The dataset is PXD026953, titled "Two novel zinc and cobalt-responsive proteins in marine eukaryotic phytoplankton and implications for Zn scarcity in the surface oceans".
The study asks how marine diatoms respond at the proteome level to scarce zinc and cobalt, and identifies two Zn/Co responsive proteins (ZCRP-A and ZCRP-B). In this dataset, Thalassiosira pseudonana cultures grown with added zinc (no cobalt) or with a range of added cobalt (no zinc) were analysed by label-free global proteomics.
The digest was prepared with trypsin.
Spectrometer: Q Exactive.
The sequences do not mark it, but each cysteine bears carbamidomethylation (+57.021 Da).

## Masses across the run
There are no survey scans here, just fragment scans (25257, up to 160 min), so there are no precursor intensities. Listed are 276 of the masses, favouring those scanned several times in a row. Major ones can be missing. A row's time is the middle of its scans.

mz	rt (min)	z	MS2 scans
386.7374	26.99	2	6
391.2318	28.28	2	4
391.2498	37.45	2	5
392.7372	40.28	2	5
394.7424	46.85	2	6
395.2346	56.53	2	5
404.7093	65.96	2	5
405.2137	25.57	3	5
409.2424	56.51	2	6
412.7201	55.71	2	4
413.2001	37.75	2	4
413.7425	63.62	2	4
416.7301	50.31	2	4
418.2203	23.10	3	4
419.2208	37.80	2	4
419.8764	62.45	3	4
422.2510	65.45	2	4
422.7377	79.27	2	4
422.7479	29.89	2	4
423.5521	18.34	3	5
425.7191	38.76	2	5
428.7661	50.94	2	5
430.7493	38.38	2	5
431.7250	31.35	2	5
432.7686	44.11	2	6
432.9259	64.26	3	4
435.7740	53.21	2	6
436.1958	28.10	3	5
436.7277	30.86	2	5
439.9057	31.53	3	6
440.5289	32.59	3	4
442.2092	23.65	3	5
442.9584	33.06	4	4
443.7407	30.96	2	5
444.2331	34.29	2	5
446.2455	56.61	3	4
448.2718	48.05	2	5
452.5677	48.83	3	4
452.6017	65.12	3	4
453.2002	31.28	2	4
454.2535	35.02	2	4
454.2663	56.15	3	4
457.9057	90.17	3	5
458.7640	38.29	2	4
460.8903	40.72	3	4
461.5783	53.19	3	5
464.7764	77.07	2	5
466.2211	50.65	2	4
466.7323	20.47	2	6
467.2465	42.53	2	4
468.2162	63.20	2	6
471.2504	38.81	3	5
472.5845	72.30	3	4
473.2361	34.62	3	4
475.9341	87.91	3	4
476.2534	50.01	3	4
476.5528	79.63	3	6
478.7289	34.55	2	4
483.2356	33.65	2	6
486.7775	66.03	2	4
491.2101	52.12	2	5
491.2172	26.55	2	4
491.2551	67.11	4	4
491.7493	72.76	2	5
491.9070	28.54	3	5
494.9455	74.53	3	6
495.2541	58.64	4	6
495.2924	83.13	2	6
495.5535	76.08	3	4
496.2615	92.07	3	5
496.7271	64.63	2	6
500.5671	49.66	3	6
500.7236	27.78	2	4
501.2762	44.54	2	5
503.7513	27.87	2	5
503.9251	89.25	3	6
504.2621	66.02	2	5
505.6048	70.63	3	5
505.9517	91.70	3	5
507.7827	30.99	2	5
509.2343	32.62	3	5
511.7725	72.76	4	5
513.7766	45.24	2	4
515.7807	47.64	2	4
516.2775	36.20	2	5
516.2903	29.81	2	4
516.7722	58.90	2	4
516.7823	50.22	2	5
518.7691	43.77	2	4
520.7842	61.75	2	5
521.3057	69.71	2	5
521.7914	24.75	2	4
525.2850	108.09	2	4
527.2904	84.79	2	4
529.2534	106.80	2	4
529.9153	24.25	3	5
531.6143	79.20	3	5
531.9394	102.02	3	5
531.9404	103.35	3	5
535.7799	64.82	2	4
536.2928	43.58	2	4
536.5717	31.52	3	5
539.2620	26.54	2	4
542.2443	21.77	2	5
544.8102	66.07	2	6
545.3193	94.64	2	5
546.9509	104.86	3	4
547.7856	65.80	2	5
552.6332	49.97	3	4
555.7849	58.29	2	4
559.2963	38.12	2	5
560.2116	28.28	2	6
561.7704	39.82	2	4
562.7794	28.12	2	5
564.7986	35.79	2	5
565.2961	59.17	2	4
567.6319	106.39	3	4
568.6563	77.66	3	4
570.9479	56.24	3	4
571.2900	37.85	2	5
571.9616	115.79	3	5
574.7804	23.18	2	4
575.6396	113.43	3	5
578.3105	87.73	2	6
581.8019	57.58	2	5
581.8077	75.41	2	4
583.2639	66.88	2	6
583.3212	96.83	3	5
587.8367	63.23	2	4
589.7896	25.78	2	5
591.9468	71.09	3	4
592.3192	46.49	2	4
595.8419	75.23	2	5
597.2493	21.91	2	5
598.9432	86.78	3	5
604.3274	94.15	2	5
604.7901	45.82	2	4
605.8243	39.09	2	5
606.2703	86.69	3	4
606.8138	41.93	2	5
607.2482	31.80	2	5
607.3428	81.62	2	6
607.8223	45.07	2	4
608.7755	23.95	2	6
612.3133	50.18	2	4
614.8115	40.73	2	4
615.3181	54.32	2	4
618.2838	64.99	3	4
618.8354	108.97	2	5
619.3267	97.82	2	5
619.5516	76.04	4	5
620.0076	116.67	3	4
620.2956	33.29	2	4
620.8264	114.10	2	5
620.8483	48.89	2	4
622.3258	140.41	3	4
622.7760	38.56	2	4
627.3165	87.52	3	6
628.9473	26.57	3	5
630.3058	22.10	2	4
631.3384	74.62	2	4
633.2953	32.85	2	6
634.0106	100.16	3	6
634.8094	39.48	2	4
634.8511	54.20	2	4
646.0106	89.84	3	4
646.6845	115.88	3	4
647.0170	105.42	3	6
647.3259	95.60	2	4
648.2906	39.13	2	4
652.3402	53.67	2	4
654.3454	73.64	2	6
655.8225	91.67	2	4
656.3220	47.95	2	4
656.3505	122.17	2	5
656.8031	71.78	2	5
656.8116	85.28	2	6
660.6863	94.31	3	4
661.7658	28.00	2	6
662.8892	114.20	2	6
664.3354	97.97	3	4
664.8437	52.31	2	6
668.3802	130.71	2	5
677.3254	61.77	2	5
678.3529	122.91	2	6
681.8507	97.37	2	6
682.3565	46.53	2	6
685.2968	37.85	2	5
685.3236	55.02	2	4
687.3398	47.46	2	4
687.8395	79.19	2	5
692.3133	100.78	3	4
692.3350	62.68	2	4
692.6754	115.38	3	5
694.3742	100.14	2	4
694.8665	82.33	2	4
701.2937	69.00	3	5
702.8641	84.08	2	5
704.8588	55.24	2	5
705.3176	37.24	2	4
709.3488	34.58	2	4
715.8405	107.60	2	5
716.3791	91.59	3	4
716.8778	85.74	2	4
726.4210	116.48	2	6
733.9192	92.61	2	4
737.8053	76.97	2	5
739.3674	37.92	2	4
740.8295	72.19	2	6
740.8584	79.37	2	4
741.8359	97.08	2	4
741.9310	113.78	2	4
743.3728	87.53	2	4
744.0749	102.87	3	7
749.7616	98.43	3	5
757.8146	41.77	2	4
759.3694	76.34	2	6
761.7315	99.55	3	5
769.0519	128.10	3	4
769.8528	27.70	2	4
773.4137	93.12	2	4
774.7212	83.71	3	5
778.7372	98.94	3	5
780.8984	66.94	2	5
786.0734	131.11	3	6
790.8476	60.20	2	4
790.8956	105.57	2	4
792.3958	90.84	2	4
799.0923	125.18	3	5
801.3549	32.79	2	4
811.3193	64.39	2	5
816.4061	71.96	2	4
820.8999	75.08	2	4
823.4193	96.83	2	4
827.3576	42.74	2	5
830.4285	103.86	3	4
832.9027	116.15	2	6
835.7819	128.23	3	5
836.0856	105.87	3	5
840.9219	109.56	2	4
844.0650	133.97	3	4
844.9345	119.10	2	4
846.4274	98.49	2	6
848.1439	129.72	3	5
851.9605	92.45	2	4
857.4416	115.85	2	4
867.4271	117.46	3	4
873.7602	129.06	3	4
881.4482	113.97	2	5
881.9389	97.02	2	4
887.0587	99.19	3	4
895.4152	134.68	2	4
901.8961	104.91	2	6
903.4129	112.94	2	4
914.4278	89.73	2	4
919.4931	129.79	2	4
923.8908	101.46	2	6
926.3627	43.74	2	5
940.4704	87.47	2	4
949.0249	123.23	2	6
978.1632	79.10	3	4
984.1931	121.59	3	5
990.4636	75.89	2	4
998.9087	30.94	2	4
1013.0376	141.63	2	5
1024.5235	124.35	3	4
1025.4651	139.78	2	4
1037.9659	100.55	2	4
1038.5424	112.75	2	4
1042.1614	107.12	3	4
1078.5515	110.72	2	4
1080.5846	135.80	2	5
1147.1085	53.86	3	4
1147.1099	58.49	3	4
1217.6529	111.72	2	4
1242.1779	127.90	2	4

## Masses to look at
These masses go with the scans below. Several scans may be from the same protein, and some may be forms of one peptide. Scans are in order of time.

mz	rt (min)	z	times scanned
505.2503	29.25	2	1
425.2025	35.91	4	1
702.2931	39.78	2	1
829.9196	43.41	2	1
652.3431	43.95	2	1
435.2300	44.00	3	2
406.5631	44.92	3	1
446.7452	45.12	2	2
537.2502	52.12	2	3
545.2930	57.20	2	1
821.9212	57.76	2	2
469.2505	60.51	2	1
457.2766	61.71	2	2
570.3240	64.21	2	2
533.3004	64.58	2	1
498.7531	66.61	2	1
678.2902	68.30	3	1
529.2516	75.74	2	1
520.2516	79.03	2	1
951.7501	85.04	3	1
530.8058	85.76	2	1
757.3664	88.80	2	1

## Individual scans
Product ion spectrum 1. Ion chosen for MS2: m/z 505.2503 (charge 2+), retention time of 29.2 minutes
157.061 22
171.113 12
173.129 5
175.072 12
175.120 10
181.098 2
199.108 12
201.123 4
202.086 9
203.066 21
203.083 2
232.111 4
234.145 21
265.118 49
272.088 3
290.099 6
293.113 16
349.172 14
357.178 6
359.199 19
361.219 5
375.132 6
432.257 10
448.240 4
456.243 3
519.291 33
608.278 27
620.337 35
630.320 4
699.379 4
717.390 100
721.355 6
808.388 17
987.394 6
Peptide call: YEPTSAVSR (near certain, 99%)
Protein: DUF2252 domain-containing protein (THAPSDRAFT_21676, B8BXC3, Thalassiosira pseudonana)
Peak labels: 171.113 -> int. AV; 175.120 -> y1; 181.098 -> int. PT-H2O; 199.108 -> int. PT; 265.118 -> a2; 293.113 -> b2; 357.178 -> int. PTSA; 359.199 -> y7(2+); 361.219 -> y3; 432.257 -> y4; 456.243 -> int. PTSAV; 519.291 -> y5; 620.337 -> y6; 699.379 -> y7-H2O; 717.390 -> y7

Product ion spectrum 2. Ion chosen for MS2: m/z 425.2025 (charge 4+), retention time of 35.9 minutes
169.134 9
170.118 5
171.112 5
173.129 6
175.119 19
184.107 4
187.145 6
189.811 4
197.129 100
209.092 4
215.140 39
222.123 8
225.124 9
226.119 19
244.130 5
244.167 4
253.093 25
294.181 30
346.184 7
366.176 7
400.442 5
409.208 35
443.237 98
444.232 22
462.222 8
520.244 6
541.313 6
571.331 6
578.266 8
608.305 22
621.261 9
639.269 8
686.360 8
Peptide call: EIGSHDELMDKPNGR (near certain, 99%)
Protein: ABC transporter (THAPSDRAFT_22016, B8BWG8, Thalassiosira pseudonana)
Peak labels: 171.112 -> int. IG; 175.119 -> y1; 215.140 -> a2; 222.123 -> y4(2+); 225.124 -> b2-H2O; 244.130 -> int. DK; 253.093 -> int. HD; 346.184 -> y3; 409.208 -> y7(2+); 443.237 -> y4; 571.331 -> y5; 621.261 -> b6-H2O; 639.269 -> b6; 686.360 -> y6

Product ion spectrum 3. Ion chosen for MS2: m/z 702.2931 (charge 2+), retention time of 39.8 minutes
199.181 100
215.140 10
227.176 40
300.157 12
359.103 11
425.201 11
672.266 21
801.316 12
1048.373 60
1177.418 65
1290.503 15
Peptide call: ILESCESCYDK (near certain, 99%)
Protein: Methylenetetrahydrofolate dehydrogenase (THAPSDRAFT_27550, B8BYF8, Thalassiosira pseudonana)
Peak labels: 199.181 -> a2; 227.176 -> b2; 425.201 -> y3; 672.266 -> y5; 801.316 -> y6; 1048.373 -> y8; 1177.418 -> y9; 1290.503 -> y10

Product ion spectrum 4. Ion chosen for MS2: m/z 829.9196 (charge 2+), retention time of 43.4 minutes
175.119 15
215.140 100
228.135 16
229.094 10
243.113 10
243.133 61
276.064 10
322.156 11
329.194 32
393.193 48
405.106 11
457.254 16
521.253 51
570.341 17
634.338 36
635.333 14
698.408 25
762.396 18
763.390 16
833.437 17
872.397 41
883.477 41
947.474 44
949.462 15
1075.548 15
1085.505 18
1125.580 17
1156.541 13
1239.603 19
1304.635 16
Peptide call: EIINNQNAQIQAM[Oxidation]R (near certain, 99%)
Protein: DUF305 domain-containing protein (THAPSDRAFT_bd1757, B8LE04, Thalassiosira pseudonana)
Peak labels: 175.119 -> y1; 215.140 -> a2; 228.135 -> int. IN; 229.094 -> int. NN; 243.133 -> b2; 322.156 -> y2; 329.194 -> y3-CH4SO; 393.193 -> y3; 457.254 -> y4-CH4SO; 521.253 -> y4; 570.341 -> y5-CH4SO; 634.338 -> y5; 762.396 -> y6; 833.437 -> y7; 883.477 -> y8-CH4SO; 947.474 -> y8; 1125.580 -> y10-CH4SO
Another precursor seems to contribute: DCEVAVNPECAGNPK [z=2] - 276.064 -> b2; 405.106 -> b3; 872.397 -> y8; 1085.505 -> y10; 1156.541 -> y11

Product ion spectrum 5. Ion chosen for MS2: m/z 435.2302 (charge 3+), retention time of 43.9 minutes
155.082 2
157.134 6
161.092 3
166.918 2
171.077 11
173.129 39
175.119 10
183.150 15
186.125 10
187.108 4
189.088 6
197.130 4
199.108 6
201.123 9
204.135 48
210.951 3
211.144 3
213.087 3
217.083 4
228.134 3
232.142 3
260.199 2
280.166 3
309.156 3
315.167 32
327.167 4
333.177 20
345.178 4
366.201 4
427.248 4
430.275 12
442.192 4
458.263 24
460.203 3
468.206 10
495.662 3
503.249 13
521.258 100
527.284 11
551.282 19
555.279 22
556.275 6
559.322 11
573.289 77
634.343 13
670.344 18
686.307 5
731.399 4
Peptide call: KSEIDPLSTEGK (near certain, 99%)
Protein: ABC transporter (THAPSDRAFT_22016, B8BWG8, Thalassiosira pseudonana)
Peak labels: 161.092 -> int. ST-CO; 171.077 -> int. ST-H2O; 173.129 -> int. LS-CO; 183.150 -> int. PL-CO; 186.125 -> y2-H2O; 187.108 -> y2-NH3; 189.088 -> int. ST; 199.108 -> b2-NH3; 201.123 -> int. LS; 204.135 -> y2; 211.144 -> int. PL; 213.087 -> int. DP; 217.083 -> int. SE; 315.167 -> y3-H2O; 327.167 -> b3-H2O; 333.177 -> y3; 345.178 -> b3; 366.201 -> y7(2+); 458.263 -> b4; 503.249 -> y5-H2O; 521.258 -> y5; 555.279 -> b5-H2O; 573.289 -> b5; 634.343 -> y6; 670.344 -> b6; 731.399 -> y7

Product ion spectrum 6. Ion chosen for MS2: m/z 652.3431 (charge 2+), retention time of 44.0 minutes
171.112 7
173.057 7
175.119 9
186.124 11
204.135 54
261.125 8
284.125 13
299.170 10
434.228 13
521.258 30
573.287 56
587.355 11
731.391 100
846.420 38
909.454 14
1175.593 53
Same neutral mass as scan 5, at another charge and at about the same time. Shared peaks include scan 5's b5, y2, y5 and y7.
Peptide call: KSEIDPLSTEGK (near certain, 99%)
Protein: ABC transporter (THAPSDRAFT_22016, B8BWG8, Thalassiosira pseudonana)
Peak labels: 186.124 -> y2-H2O; 204.135 -> y2; 434.228 -> y4; 521.258 -> y5; 573.287 -> b5; 731.391 -> y7; 846.420 -> y8; 1175.593 -> y11

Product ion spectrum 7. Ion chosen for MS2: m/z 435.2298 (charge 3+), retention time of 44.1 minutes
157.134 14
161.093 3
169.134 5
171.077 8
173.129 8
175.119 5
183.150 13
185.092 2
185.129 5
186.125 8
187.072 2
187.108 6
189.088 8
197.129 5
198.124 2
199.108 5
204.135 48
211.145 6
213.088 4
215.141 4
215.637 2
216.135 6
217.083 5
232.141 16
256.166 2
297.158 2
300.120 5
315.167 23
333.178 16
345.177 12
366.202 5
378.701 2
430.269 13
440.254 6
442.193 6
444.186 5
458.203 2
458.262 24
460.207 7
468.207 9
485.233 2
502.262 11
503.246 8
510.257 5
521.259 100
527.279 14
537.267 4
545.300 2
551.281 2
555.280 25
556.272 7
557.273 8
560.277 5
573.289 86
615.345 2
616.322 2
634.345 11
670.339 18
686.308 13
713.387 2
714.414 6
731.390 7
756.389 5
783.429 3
The same precursor as scan 5 and at about the same time. Recurring here: scan 5's b5, b6, y2, y3, y5, y6, y7 and y7(2+).
Peptide call: KSEIDPLSTEGK (near certain, 99%)
Protein: ABC transporter (THAPSDRAFT_22016, B8BWG8, Thalassiosira pseudonana)
Peak labels: 161.093 -> int. ST-CO; 171.077 -> int. ST-H2O; 183.150 -> int. PL-CO; 185.092 -> int. DP-CO; 186.125 -> y2-H2O; 187.072 -> int. EG; 187.108 -> y2-NH3; 189.088 -> int. ST; 198.124 -> b2-H2O; 199.108 -> b2-NH3; 204.135 -> y2; 211.145 -> int. PL; 213.088 -> int. DP; 216.135 -> b2; 217.083 -> int. SE; 315.167 -> y3-H2O; 333.178 -> y3; 345.177 -> b3; 366.202 -> y7(2+); 430.269 -> a4; 440.254 -> b4-H2O; 458.262 -> b4; 503.246 -> y5-H2O; 521.259 -> y5; 555.280 -> b5-H2O; 573.289 -> b5; 634.345 -> y6; 670.339 -> b6; 713.387 -> y7-H2O; 731.390 -> y7; 783.429 -> b7

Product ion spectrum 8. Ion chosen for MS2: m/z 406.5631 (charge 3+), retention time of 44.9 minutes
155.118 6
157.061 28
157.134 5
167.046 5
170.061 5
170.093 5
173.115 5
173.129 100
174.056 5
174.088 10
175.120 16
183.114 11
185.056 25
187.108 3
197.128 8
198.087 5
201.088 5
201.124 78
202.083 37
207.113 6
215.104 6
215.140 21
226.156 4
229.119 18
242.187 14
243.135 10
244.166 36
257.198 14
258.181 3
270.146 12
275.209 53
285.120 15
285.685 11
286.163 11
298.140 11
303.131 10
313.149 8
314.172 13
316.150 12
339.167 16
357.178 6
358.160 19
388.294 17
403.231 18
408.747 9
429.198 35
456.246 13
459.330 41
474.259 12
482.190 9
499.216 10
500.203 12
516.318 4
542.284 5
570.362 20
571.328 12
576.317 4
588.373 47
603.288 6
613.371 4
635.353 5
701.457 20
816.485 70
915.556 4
Peptide call: SNTVDIEAIKK (near certain, 99%)
Protein: ABC transporter (THAPSDRAFT_22016, B8BWG8, Thalassiosira pseudonana)
Peak labels: 174.088 -> a2; 185.056 -> b2-NH3; 202.083 -> b2; 257.198 -> y2-H2O; 258.181 -> y2-NH3; 275.209 -> y2; 285.120 -> b3-H2O; 285.685 -> y5-H2O(2+); 298.140 -> int. TVD-H2O; 303.131 -> b3; 314.172 -> int. IEA; 316.150 -> int. TVD; 358.160 -> int. DIE; 388.294 -> y3; 408.747 -> y7(2+); 429.198 -> int. DIEA; 459.330 -> y4; 499.216 -> b5-H2O; 500.203 -> b5-NH3; 570.362 -> y5-H2O; 588.373 -> y5; 701.457 -> y6; 816.485 -> y7; 915.556 -> y8

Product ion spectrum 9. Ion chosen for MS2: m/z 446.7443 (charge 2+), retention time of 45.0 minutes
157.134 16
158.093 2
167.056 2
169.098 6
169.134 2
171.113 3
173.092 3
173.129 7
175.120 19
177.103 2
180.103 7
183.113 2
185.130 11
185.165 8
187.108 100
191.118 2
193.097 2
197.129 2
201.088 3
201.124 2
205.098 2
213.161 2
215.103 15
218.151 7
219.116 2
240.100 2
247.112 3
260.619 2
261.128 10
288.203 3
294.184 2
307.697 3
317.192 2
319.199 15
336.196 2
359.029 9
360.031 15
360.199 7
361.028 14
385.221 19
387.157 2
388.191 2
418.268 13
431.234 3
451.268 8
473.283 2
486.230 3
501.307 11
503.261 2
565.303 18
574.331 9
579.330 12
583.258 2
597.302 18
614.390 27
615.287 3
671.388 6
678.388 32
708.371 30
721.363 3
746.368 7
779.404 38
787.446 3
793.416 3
Peptide call: DVLM[Oxidation]VTAK (very likely, 95%)
Protein: ADP,ATP carrier protein (NTT1, B8C9I0, Thalassiosira pseudonana)
Peak labels: 187.108 -> a2; 201.124 -> y2-NH3; 215.103 -> b2; 218.151 -> y2; 319.199 -> y3; 360.199 -> int. VLM[Oxidation]; 418.268 -> y4; 501.307 -> y5-CH4SO; 565.303 -> y5; 614.390 -> y6-CH4SO; 678.388 -> y6

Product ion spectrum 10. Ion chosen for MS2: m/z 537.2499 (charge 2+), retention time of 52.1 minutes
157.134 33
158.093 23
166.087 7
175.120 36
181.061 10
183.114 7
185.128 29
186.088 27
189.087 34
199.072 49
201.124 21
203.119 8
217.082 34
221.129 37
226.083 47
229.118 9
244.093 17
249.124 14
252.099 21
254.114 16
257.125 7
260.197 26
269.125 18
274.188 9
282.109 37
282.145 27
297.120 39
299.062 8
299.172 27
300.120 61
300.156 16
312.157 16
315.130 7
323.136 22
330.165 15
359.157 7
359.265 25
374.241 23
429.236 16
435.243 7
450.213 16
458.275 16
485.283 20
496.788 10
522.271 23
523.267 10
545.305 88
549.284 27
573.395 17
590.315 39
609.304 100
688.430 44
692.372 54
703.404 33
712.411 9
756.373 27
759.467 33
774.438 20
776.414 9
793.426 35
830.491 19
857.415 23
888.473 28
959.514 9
Peptide call: DTTFSSLM[Oxidation]R (near certain, 99%)
Protein: ABC transporter (THAPSDRAFT_22016, B8BWG8, Thalassiosira pseudonana)
Peak labels: 158.093 -> y1-NH3; 175.120 -> y1; 189.087 -> a2; 199.072 -> b2-H2O; 217.082 -> b2; 300.120 -> b3-H2O; 435.243 -> y3; 458.275 -> y4-CH4SO; 522.271 -> y4; 545.305 -> y5-CH4SO; 609.304 -> y5; 692.372 -> y6-CH4SO; 756.373 -> y6; 793.426 -> y7-CH4SO; 857.415 -> y7

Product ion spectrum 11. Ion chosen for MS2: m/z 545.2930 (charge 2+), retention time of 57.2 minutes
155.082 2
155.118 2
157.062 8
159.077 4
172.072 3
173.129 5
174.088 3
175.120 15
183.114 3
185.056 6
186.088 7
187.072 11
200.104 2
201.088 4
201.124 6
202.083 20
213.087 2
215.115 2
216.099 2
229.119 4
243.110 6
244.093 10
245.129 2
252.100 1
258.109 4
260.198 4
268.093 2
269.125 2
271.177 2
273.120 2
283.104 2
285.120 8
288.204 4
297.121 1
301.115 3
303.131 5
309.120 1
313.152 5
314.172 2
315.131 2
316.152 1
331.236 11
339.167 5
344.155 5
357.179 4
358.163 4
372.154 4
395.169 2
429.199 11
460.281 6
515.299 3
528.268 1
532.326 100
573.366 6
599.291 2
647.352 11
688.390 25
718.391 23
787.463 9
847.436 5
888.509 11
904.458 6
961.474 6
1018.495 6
Against scan 8, this peptide measures about 128.10 Da lighter. The peaks in common include scan 8's b2 and b3. Moved by the same mass: scan 8's y3 to 260.198 (y2 here), y4 to 331.236 (y3 here), y5 to 460.281 (y4 here), y6 to 573.366 (y5 here), y7 to 688.390 (y6 here).
Peptide call: SNTVDIEAIK (near certain, 99%)
Protein: ABC transporter (THAPSDRAFT_22016, B8BWG8, Thalassiosira pseudonana)
Peak labels: 174.088 -> a2; 185.056 -> b2-NH3; 202.083 -> b2; 260.198 -> y2; 285.120 -> b3-H2O; 303.131 -> b3; 314.172 -> int. IEA; 316.152 -> int. TVD; 331.236 -> y3; 358.163 -> int. DIE; 429.199 -> int. DIEA; 460.281 -> y4; 573.366 -> y5; 688.390 -> y6; 787.463 -> y7; 888.509 -> y8

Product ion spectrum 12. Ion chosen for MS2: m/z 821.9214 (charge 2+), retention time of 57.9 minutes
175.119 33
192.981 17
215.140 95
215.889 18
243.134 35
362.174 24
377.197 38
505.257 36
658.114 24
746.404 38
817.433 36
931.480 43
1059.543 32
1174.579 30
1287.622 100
Against scan 4, this peptide measures about 16.00 Da lighter. The peaks in common include scan 4's b2 and y1. Moved by the same mass: that scan's y3 to 377.197, y4 to 505.257, y6 to 746.404, y7 to 817.433, y8 to 931.480.
Peptide call: EIINNQNAQIQAMR (near certain, 99%)
Protein: DUF305 domain-containing protein (THAPSDRAFT_bd1757, B8LE04, Thalassiosira pseudonana)
Peak labels: 175.119 -> y1; 215.140 -> a2; 243.134 -> b2; 377.197 -> y3; 505.257 -> y4; 746.404 -> y6; 817.433 -> y7; 931.480 -> y8; 1059.543 -> y9; 1287.622 -> y11

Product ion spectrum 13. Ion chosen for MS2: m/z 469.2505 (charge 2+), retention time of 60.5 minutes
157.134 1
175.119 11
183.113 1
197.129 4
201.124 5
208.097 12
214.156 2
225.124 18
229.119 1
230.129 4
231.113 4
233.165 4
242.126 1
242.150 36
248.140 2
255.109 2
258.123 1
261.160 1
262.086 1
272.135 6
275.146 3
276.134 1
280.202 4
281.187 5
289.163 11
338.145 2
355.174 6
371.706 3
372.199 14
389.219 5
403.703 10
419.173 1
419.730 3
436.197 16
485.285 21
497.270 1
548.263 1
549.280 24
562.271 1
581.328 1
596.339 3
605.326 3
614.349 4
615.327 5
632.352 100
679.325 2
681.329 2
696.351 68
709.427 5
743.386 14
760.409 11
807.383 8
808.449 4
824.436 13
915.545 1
Peptide call: LQFLM[Oxidation]NR (near certain, 99%)
Protein: ABC transporter (THAPSDRAFT_22016, B8BWG8, Thalassiosira pseudonana)
Peak labels: 175.119 -> y1; 214.156 -> a2; 225.124 -> b2-NH3; 233.165 -> int. FL-CO; 242.150 -> b2; 248.140 -> int. QF-CO; 261.160 -> int. FL; 262.086 -> int. M[Oxidation]N; 272.135 -> y2-NH3; 275.146 -> y4(2+); 276.134 -> int. QF; 289.163 -> y2; 372.199 -> y3-CH4SO; 389.219 -> b3; 419.173 -> y3-NH3; 436.197 -> y3; 485.285 -> y4-CH4SO; 549.280 -> y4; 632.352 -> y5-CH4SO; 679.325 -> y5-NH3; 696.351 -> y5; 760.409 -> y6-CH4SO; 807.383 -> y6-NH3

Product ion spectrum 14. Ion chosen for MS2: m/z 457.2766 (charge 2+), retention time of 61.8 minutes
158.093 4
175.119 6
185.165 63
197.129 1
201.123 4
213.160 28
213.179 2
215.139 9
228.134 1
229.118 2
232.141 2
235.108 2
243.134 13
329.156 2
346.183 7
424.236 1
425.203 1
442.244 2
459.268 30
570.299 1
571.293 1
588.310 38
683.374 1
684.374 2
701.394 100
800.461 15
Peptide call: IVIELNGR (near certain, 99%)
Protein: RS15A, ribosomal protein 15 40S small ribosomal subunit (RS15A, B8C8U6, Thalassiosira pseudonana)
Peak labels: 158.093 -> y1-NH3; 175.119 -> y1; 185.165 -> a2; 213.160 -> b2; 215.139 -> int. IE-CO; 228.134 -> int. LN; 232.141 -> y2; 243.134 -> int. IE; 329.156 -> y3-NH3; 346.183 -> y3; 442.244 -> y4-NH3; 459.268 -> y4; 570.299 -> y5-H2O; 588.310 -> y5; 684.374 -> y6-NH3; 701.394 -> y6; 800.461 -> y7

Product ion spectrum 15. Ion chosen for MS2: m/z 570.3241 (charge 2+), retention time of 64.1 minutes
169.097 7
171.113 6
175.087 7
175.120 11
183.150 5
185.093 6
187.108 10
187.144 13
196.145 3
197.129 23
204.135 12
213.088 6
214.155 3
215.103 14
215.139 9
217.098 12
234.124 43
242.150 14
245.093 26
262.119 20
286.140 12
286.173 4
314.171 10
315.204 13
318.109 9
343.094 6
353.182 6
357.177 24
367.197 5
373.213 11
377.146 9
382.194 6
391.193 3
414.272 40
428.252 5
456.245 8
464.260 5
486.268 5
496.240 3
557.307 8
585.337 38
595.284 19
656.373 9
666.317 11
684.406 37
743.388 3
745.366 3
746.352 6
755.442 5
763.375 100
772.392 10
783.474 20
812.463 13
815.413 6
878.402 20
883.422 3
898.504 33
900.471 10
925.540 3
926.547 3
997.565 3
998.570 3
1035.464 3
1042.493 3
Peptide call: AAVDVVGNPLGK (near certain, 99%)
Protein: ADP,ATP carrier protein (NTT1, B8C9I0, Thalassiosira pseudonana)
Peak labels: 187.108 -> y2-NH3; 204.135 -> y2; 214.155 -> a3; 242.150 -> b3; 286.140 -> int. AVD; 314.171 -> int. VDV; 357.177 -> b4; 414.272 -> y4; 428.252 -> a5; 456.245 -> b5; 585.337 -> y6; 684.406 -> y7; 783.474 -> y8; 898.504 -> y9; 997.565 -> y10; 998.570 -> y10+i

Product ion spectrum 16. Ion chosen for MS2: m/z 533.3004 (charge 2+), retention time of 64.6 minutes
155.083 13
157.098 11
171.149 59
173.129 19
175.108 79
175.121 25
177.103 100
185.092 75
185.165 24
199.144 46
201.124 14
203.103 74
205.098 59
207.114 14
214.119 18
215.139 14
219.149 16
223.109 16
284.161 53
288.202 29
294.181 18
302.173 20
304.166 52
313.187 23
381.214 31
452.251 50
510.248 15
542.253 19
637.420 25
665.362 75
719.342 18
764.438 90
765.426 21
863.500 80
Peptide call: TTVVNVASFK (near certain, 99%)
Protein: Methylenetetrahydrofolate dehydrogenase (THAPSDRAFT_27550, B8BYF8, Thalassiosira pseudonana)
Peak labels: 171.149 -> int. VV-CO; 173.129 -> int. TV-CO; 175.108 -> a2; 185.092 -> b2-H2O; 199.144 -> int. VV; 201.124 -> int. TV; 203.103 -> b2; 214.119 -> int. VN; 284.161 -> b3-H2O; 294.181 -> y2; 302.173 -> b3; 313.187 -> int. VVN; 381.214 -> y3; 452.251 -> y4; 665.362 -> y6; 764.438 -> y7; 863.500 -> y8

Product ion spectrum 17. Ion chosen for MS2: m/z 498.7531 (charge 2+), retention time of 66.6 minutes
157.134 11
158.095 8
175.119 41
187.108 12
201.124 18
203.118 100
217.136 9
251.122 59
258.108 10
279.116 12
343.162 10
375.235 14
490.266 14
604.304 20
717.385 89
Peptide call: FMLNDVTR at M+1 (near certain, 99%)
Protein: DUF2252 domain-containing protein (THAPSDRAFT_21676, B8BXC3, Thalassiosira pseudonana)
Peak labels: 158.095 -> y1-NH3; 175.119 -> y1; 201.124 -> int. VT; 251.122 -> a2; 279.116 -> b2; 343.162 -> int. LND; 375.235 -> y3; 490.266 -> y4; 604.304 -> y5; 717.385 -> y6

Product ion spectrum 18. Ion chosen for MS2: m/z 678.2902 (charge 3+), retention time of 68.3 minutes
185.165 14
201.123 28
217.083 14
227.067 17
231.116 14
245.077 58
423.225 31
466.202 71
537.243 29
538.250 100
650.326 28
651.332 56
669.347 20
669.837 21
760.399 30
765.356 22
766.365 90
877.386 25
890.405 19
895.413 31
Peptide call: DNVHAIDEDEEDIDFEK (near certain, 99%)
Protein: ABC transporter (THAPSDRAFT_22016, B8BWG8, Thalassiosira pseudonana)
Peak labels: 217.083 -> int. DE-CO; 227.067 -> int. DE-H2O; 245.077 -> int. DE; 423.225 -> y3; 466.202 -> b4; 537.243 -> b5; 538.250 -> y4; 650.326 -> b6; 651.332 -> y5; 765.356 -> b7; 766.365 -> y6; 895.413 -> y7

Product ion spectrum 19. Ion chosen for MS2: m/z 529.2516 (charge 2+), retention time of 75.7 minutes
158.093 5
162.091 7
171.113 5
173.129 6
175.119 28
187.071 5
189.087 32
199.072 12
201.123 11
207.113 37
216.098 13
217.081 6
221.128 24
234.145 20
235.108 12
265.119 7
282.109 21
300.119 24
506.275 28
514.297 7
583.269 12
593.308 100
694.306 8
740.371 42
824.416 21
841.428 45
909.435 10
Compared with scan 10, the neutral mass is about 16.00 Da lighter. Shared peaks include that scan's b2 and y1. Moved by the same mass: scan 10's y4 to 506.275, y5 to 593.308, y6 to 740.371, y7 to 841.428.
Peptide call: DTTFSSLMR (near certain, 99%)
Protein: ABC transporter (THAPSDRAFT_22016, B8BWG8, Thalassiosira pseudonana)
Peak labels: 158.093 -> y1-NH3; 173.129 -> int. SL-CO; 175.119 -> y1; 189.087 -> a2; 199.072 -> b2-H2O; 201.123 -> int. SL; 207.113 -> int. FS-CO; 217.081 -> b2; 235.108 -> int. FS; 300.119 -> b3-H2O; 506.275 -> y4; 593.308 -> y5; 740.371 -> y6; 841.428 -> y7

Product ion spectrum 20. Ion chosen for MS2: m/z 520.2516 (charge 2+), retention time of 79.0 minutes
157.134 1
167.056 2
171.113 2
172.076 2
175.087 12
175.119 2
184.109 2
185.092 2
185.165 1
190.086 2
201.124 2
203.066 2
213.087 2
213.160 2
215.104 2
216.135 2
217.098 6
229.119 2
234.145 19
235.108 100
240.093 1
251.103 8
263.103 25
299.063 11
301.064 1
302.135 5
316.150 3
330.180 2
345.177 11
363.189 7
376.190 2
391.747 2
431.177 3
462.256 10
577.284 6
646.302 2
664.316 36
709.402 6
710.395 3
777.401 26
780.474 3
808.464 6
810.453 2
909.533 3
Peptide call: DFLSDVESK (near certain, 99%)
Protein: DUF2252 domain-containing protein (THAPSDRAFT_21676, B8BXC3, Thalassiosira pseudonana)
Peak labels: 201.124 -> int. LS; 203.066 -> int. SD; 215.104 -> int. DV; 216.135 -> y2-H2O; 229.119 -> int. VE; 234.145 -> y2; 235.108 -> a2; 263.103 -> b2; 302.135 -> int. SDV; 316.150 -> int. LSD; 345.177 -> y3-H2O; 363.189 -> y3; 376.190 -> b3; 431.177 -> int. SDVE; 462.256 -> y4; 577.284 -> y5; 646.302 -> y6-H2O; 664.316 -> y6; 777.401 -> y7

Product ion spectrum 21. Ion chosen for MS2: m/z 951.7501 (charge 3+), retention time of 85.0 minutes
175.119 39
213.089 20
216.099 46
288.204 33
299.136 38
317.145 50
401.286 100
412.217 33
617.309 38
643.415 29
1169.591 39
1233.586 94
Peptide call: TNTIQCDDLTNDDNPDCAM[Oxidation]EIILR (very likely, 90%)
Protein: DUF305 domain-containing protein (THAPSDRAFT_bd1757, B8LE04, Thalassiosira pseudonana)
Peak labels: 175.119 -> y1; 213.089 -> int. PD; 216.099 -> b2; 288.204 -> y2; 299.136 -> b3-H2O; 317.145 -> b3; 401.286 -> y3; 412.217 -> b4-H2O; 617.309 -> y10(2+); 643.415 -> y5; 1233.586 -> y10

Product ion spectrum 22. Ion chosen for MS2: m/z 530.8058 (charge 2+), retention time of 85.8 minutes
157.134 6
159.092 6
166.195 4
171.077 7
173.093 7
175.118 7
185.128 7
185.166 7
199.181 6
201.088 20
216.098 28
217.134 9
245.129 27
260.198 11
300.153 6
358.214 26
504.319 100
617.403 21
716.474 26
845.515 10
Peptide call: SGAEVIPFIK (near certain, 99%)
Protein: ADP,ATP carrier protein (NTT1, B8C9I0, Thalassiosira pseudonana)
Peak labels: 173.093 -> int. AE-CO; 201.088 -> int. AE; 216.098 -> b3; 217.134 -> int. PF-CO; 245.129 -> int. PF; 260.198 -> y2; 358.214 -> int. IPF; 504.319 -> y4; 617.403 -> y5; 716.474 -> y6; 845.515 -> y7

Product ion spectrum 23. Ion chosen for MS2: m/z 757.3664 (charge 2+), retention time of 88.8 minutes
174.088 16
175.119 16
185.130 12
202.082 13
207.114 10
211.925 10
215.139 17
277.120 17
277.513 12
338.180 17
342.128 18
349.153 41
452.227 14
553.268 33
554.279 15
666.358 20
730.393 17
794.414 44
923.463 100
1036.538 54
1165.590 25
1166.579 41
Peptide call: NSFELEQLTNYR (near certain, 99%)
Protein: DUF2252 domain-containing protein (THAPSDRAFT_21676, B8BXC3, Thalassiosira pseudonana)
Peak labels: 174.088 -> a2; 175.119 -> y1; 202.082 -> b2; 215.139 -> int. LT; 277.120 -> int. FE; 338.180 -> y2; 349.153 -> b3; 452.227 -> y3; 553.268 -> y4; 666.358 -> y5; 794.414 -> y6; 923.463 -> y7; 1036.538 -> y8; 1165.590 -> y9

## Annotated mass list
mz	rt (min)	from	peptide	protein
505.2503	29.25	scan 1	YEPTSAVSR	DUF2252 domain-containing protein (B8BXC3)
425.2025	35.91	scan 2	EIGSHDELMDKPNGR	ABC transporter (B8BWG8)
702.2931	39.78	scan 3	ILESCESCYDK	Methylenetetrahydrofolate dehydrogenase (B8BYF8)
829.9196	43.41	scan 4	EIINNQNAQIQAM[Oxidation]R	DUF305 domain-containing protein (B8LE04)
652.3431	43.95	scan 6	KSEIDPLSTEGK	ABC transporter (B8BWG8)
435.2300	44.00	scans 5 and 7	KSEIDPLSTEGK	ABC transporter (B8BWG8)
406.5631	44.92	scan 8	SNTVDIEAIKK	ABC transporter (B8BWG8)
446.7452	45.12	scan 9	DVLM[Oxidation]VTAK	NTT1
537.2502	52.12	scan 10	DTTFSSLM[Oxidation]R	ABC transporter (B8BWG8)
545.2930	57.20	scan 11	SNTVDIEAIK	ABC transporter (B8BWG8)
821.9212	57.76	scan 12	EIINNQNAQIQAMR	DUF305 domain-containing protein (B8LE04)
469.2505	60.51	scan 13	LQFLM[Oxidation]NR	ABC transporter (B8BWG8)
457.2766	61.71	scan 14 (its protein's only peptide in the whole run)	IVIELNGR	RS15A (rests on one peptide)
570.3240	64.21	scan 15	AAVDVVGNPLGK	NTT1
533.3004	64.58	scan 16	TTVVNVASFK	Methylenetetrahydrofolate dehydrogenase (B8BYF8)
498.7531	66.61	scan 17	FMLNDVTR at M+1	DUF2252 domain-containing protein (B8BXC3)
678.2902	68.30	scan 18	DNVHAIDEDEEDIDFEK	ABC transporter (B8BWG8)
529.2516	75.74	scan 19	DTTFSSLMR	ABC transporter (B8BWG8)
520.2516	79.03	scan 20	DFLSDVESK	DUF2252 domain-containing protein (B8BXC3)
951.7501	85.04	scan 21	TNTIQCDDLTNDDNPDCAM[Oxidation]EIILR	DUF305 domain-containing protein (B8LE04)
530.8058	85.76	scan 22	SGAEVIPFIK	NTT1
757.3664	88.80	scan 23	NSFELEQLTNYR	DUF2252 domain-containing protein (B8BXC3)

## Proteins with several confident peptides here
- Scans 1, 17, 20 and 23: 4 peptides of DUF2252 domain-containing protein (THAPSDRAFT_21676, B8BXC3, Thalassiosira pseudonana). These scans cover residues 456-464, 485-492, 577-585 and 641-652 of its 733 residues.
- Scans 2, 5, 6, 7, 8, 10, 11, 13, 18 and 19: 7 peptides of ABC transporter (THAPSDRAFT_22016, B8BWG8, Thalassiosira pseudonana). These scans cover residues 1038-1052, 1063-1090, 1218-1226 and 1439-1457 of its 1460 residues.
- Scans 3 and 16: 2 peptides of Methylenetetrahydrofolate dehydrogenase (THAPSDRAFT_27550, B8BYF8, Thalassiosira pseudonana). These scans cover residues 174-184 and 275-284 of its 370 residues.
- Scans 4, 12 and 21: 2 peptides of DUF305 domain-containing protein (THAPSDRAFT_bd1757, B8LE04, Thalassiosira pseudonana). These scans cover residues 335-372 of its 430 residues.
- Scans 9, 15 and 22: 3 peptides of ADP,ATP carrier protein (NTT1, B8C9I0, Thalassiosira pseudonana). These scans cover residues 111-118, 120-129 and 498-509 of its 566 residues.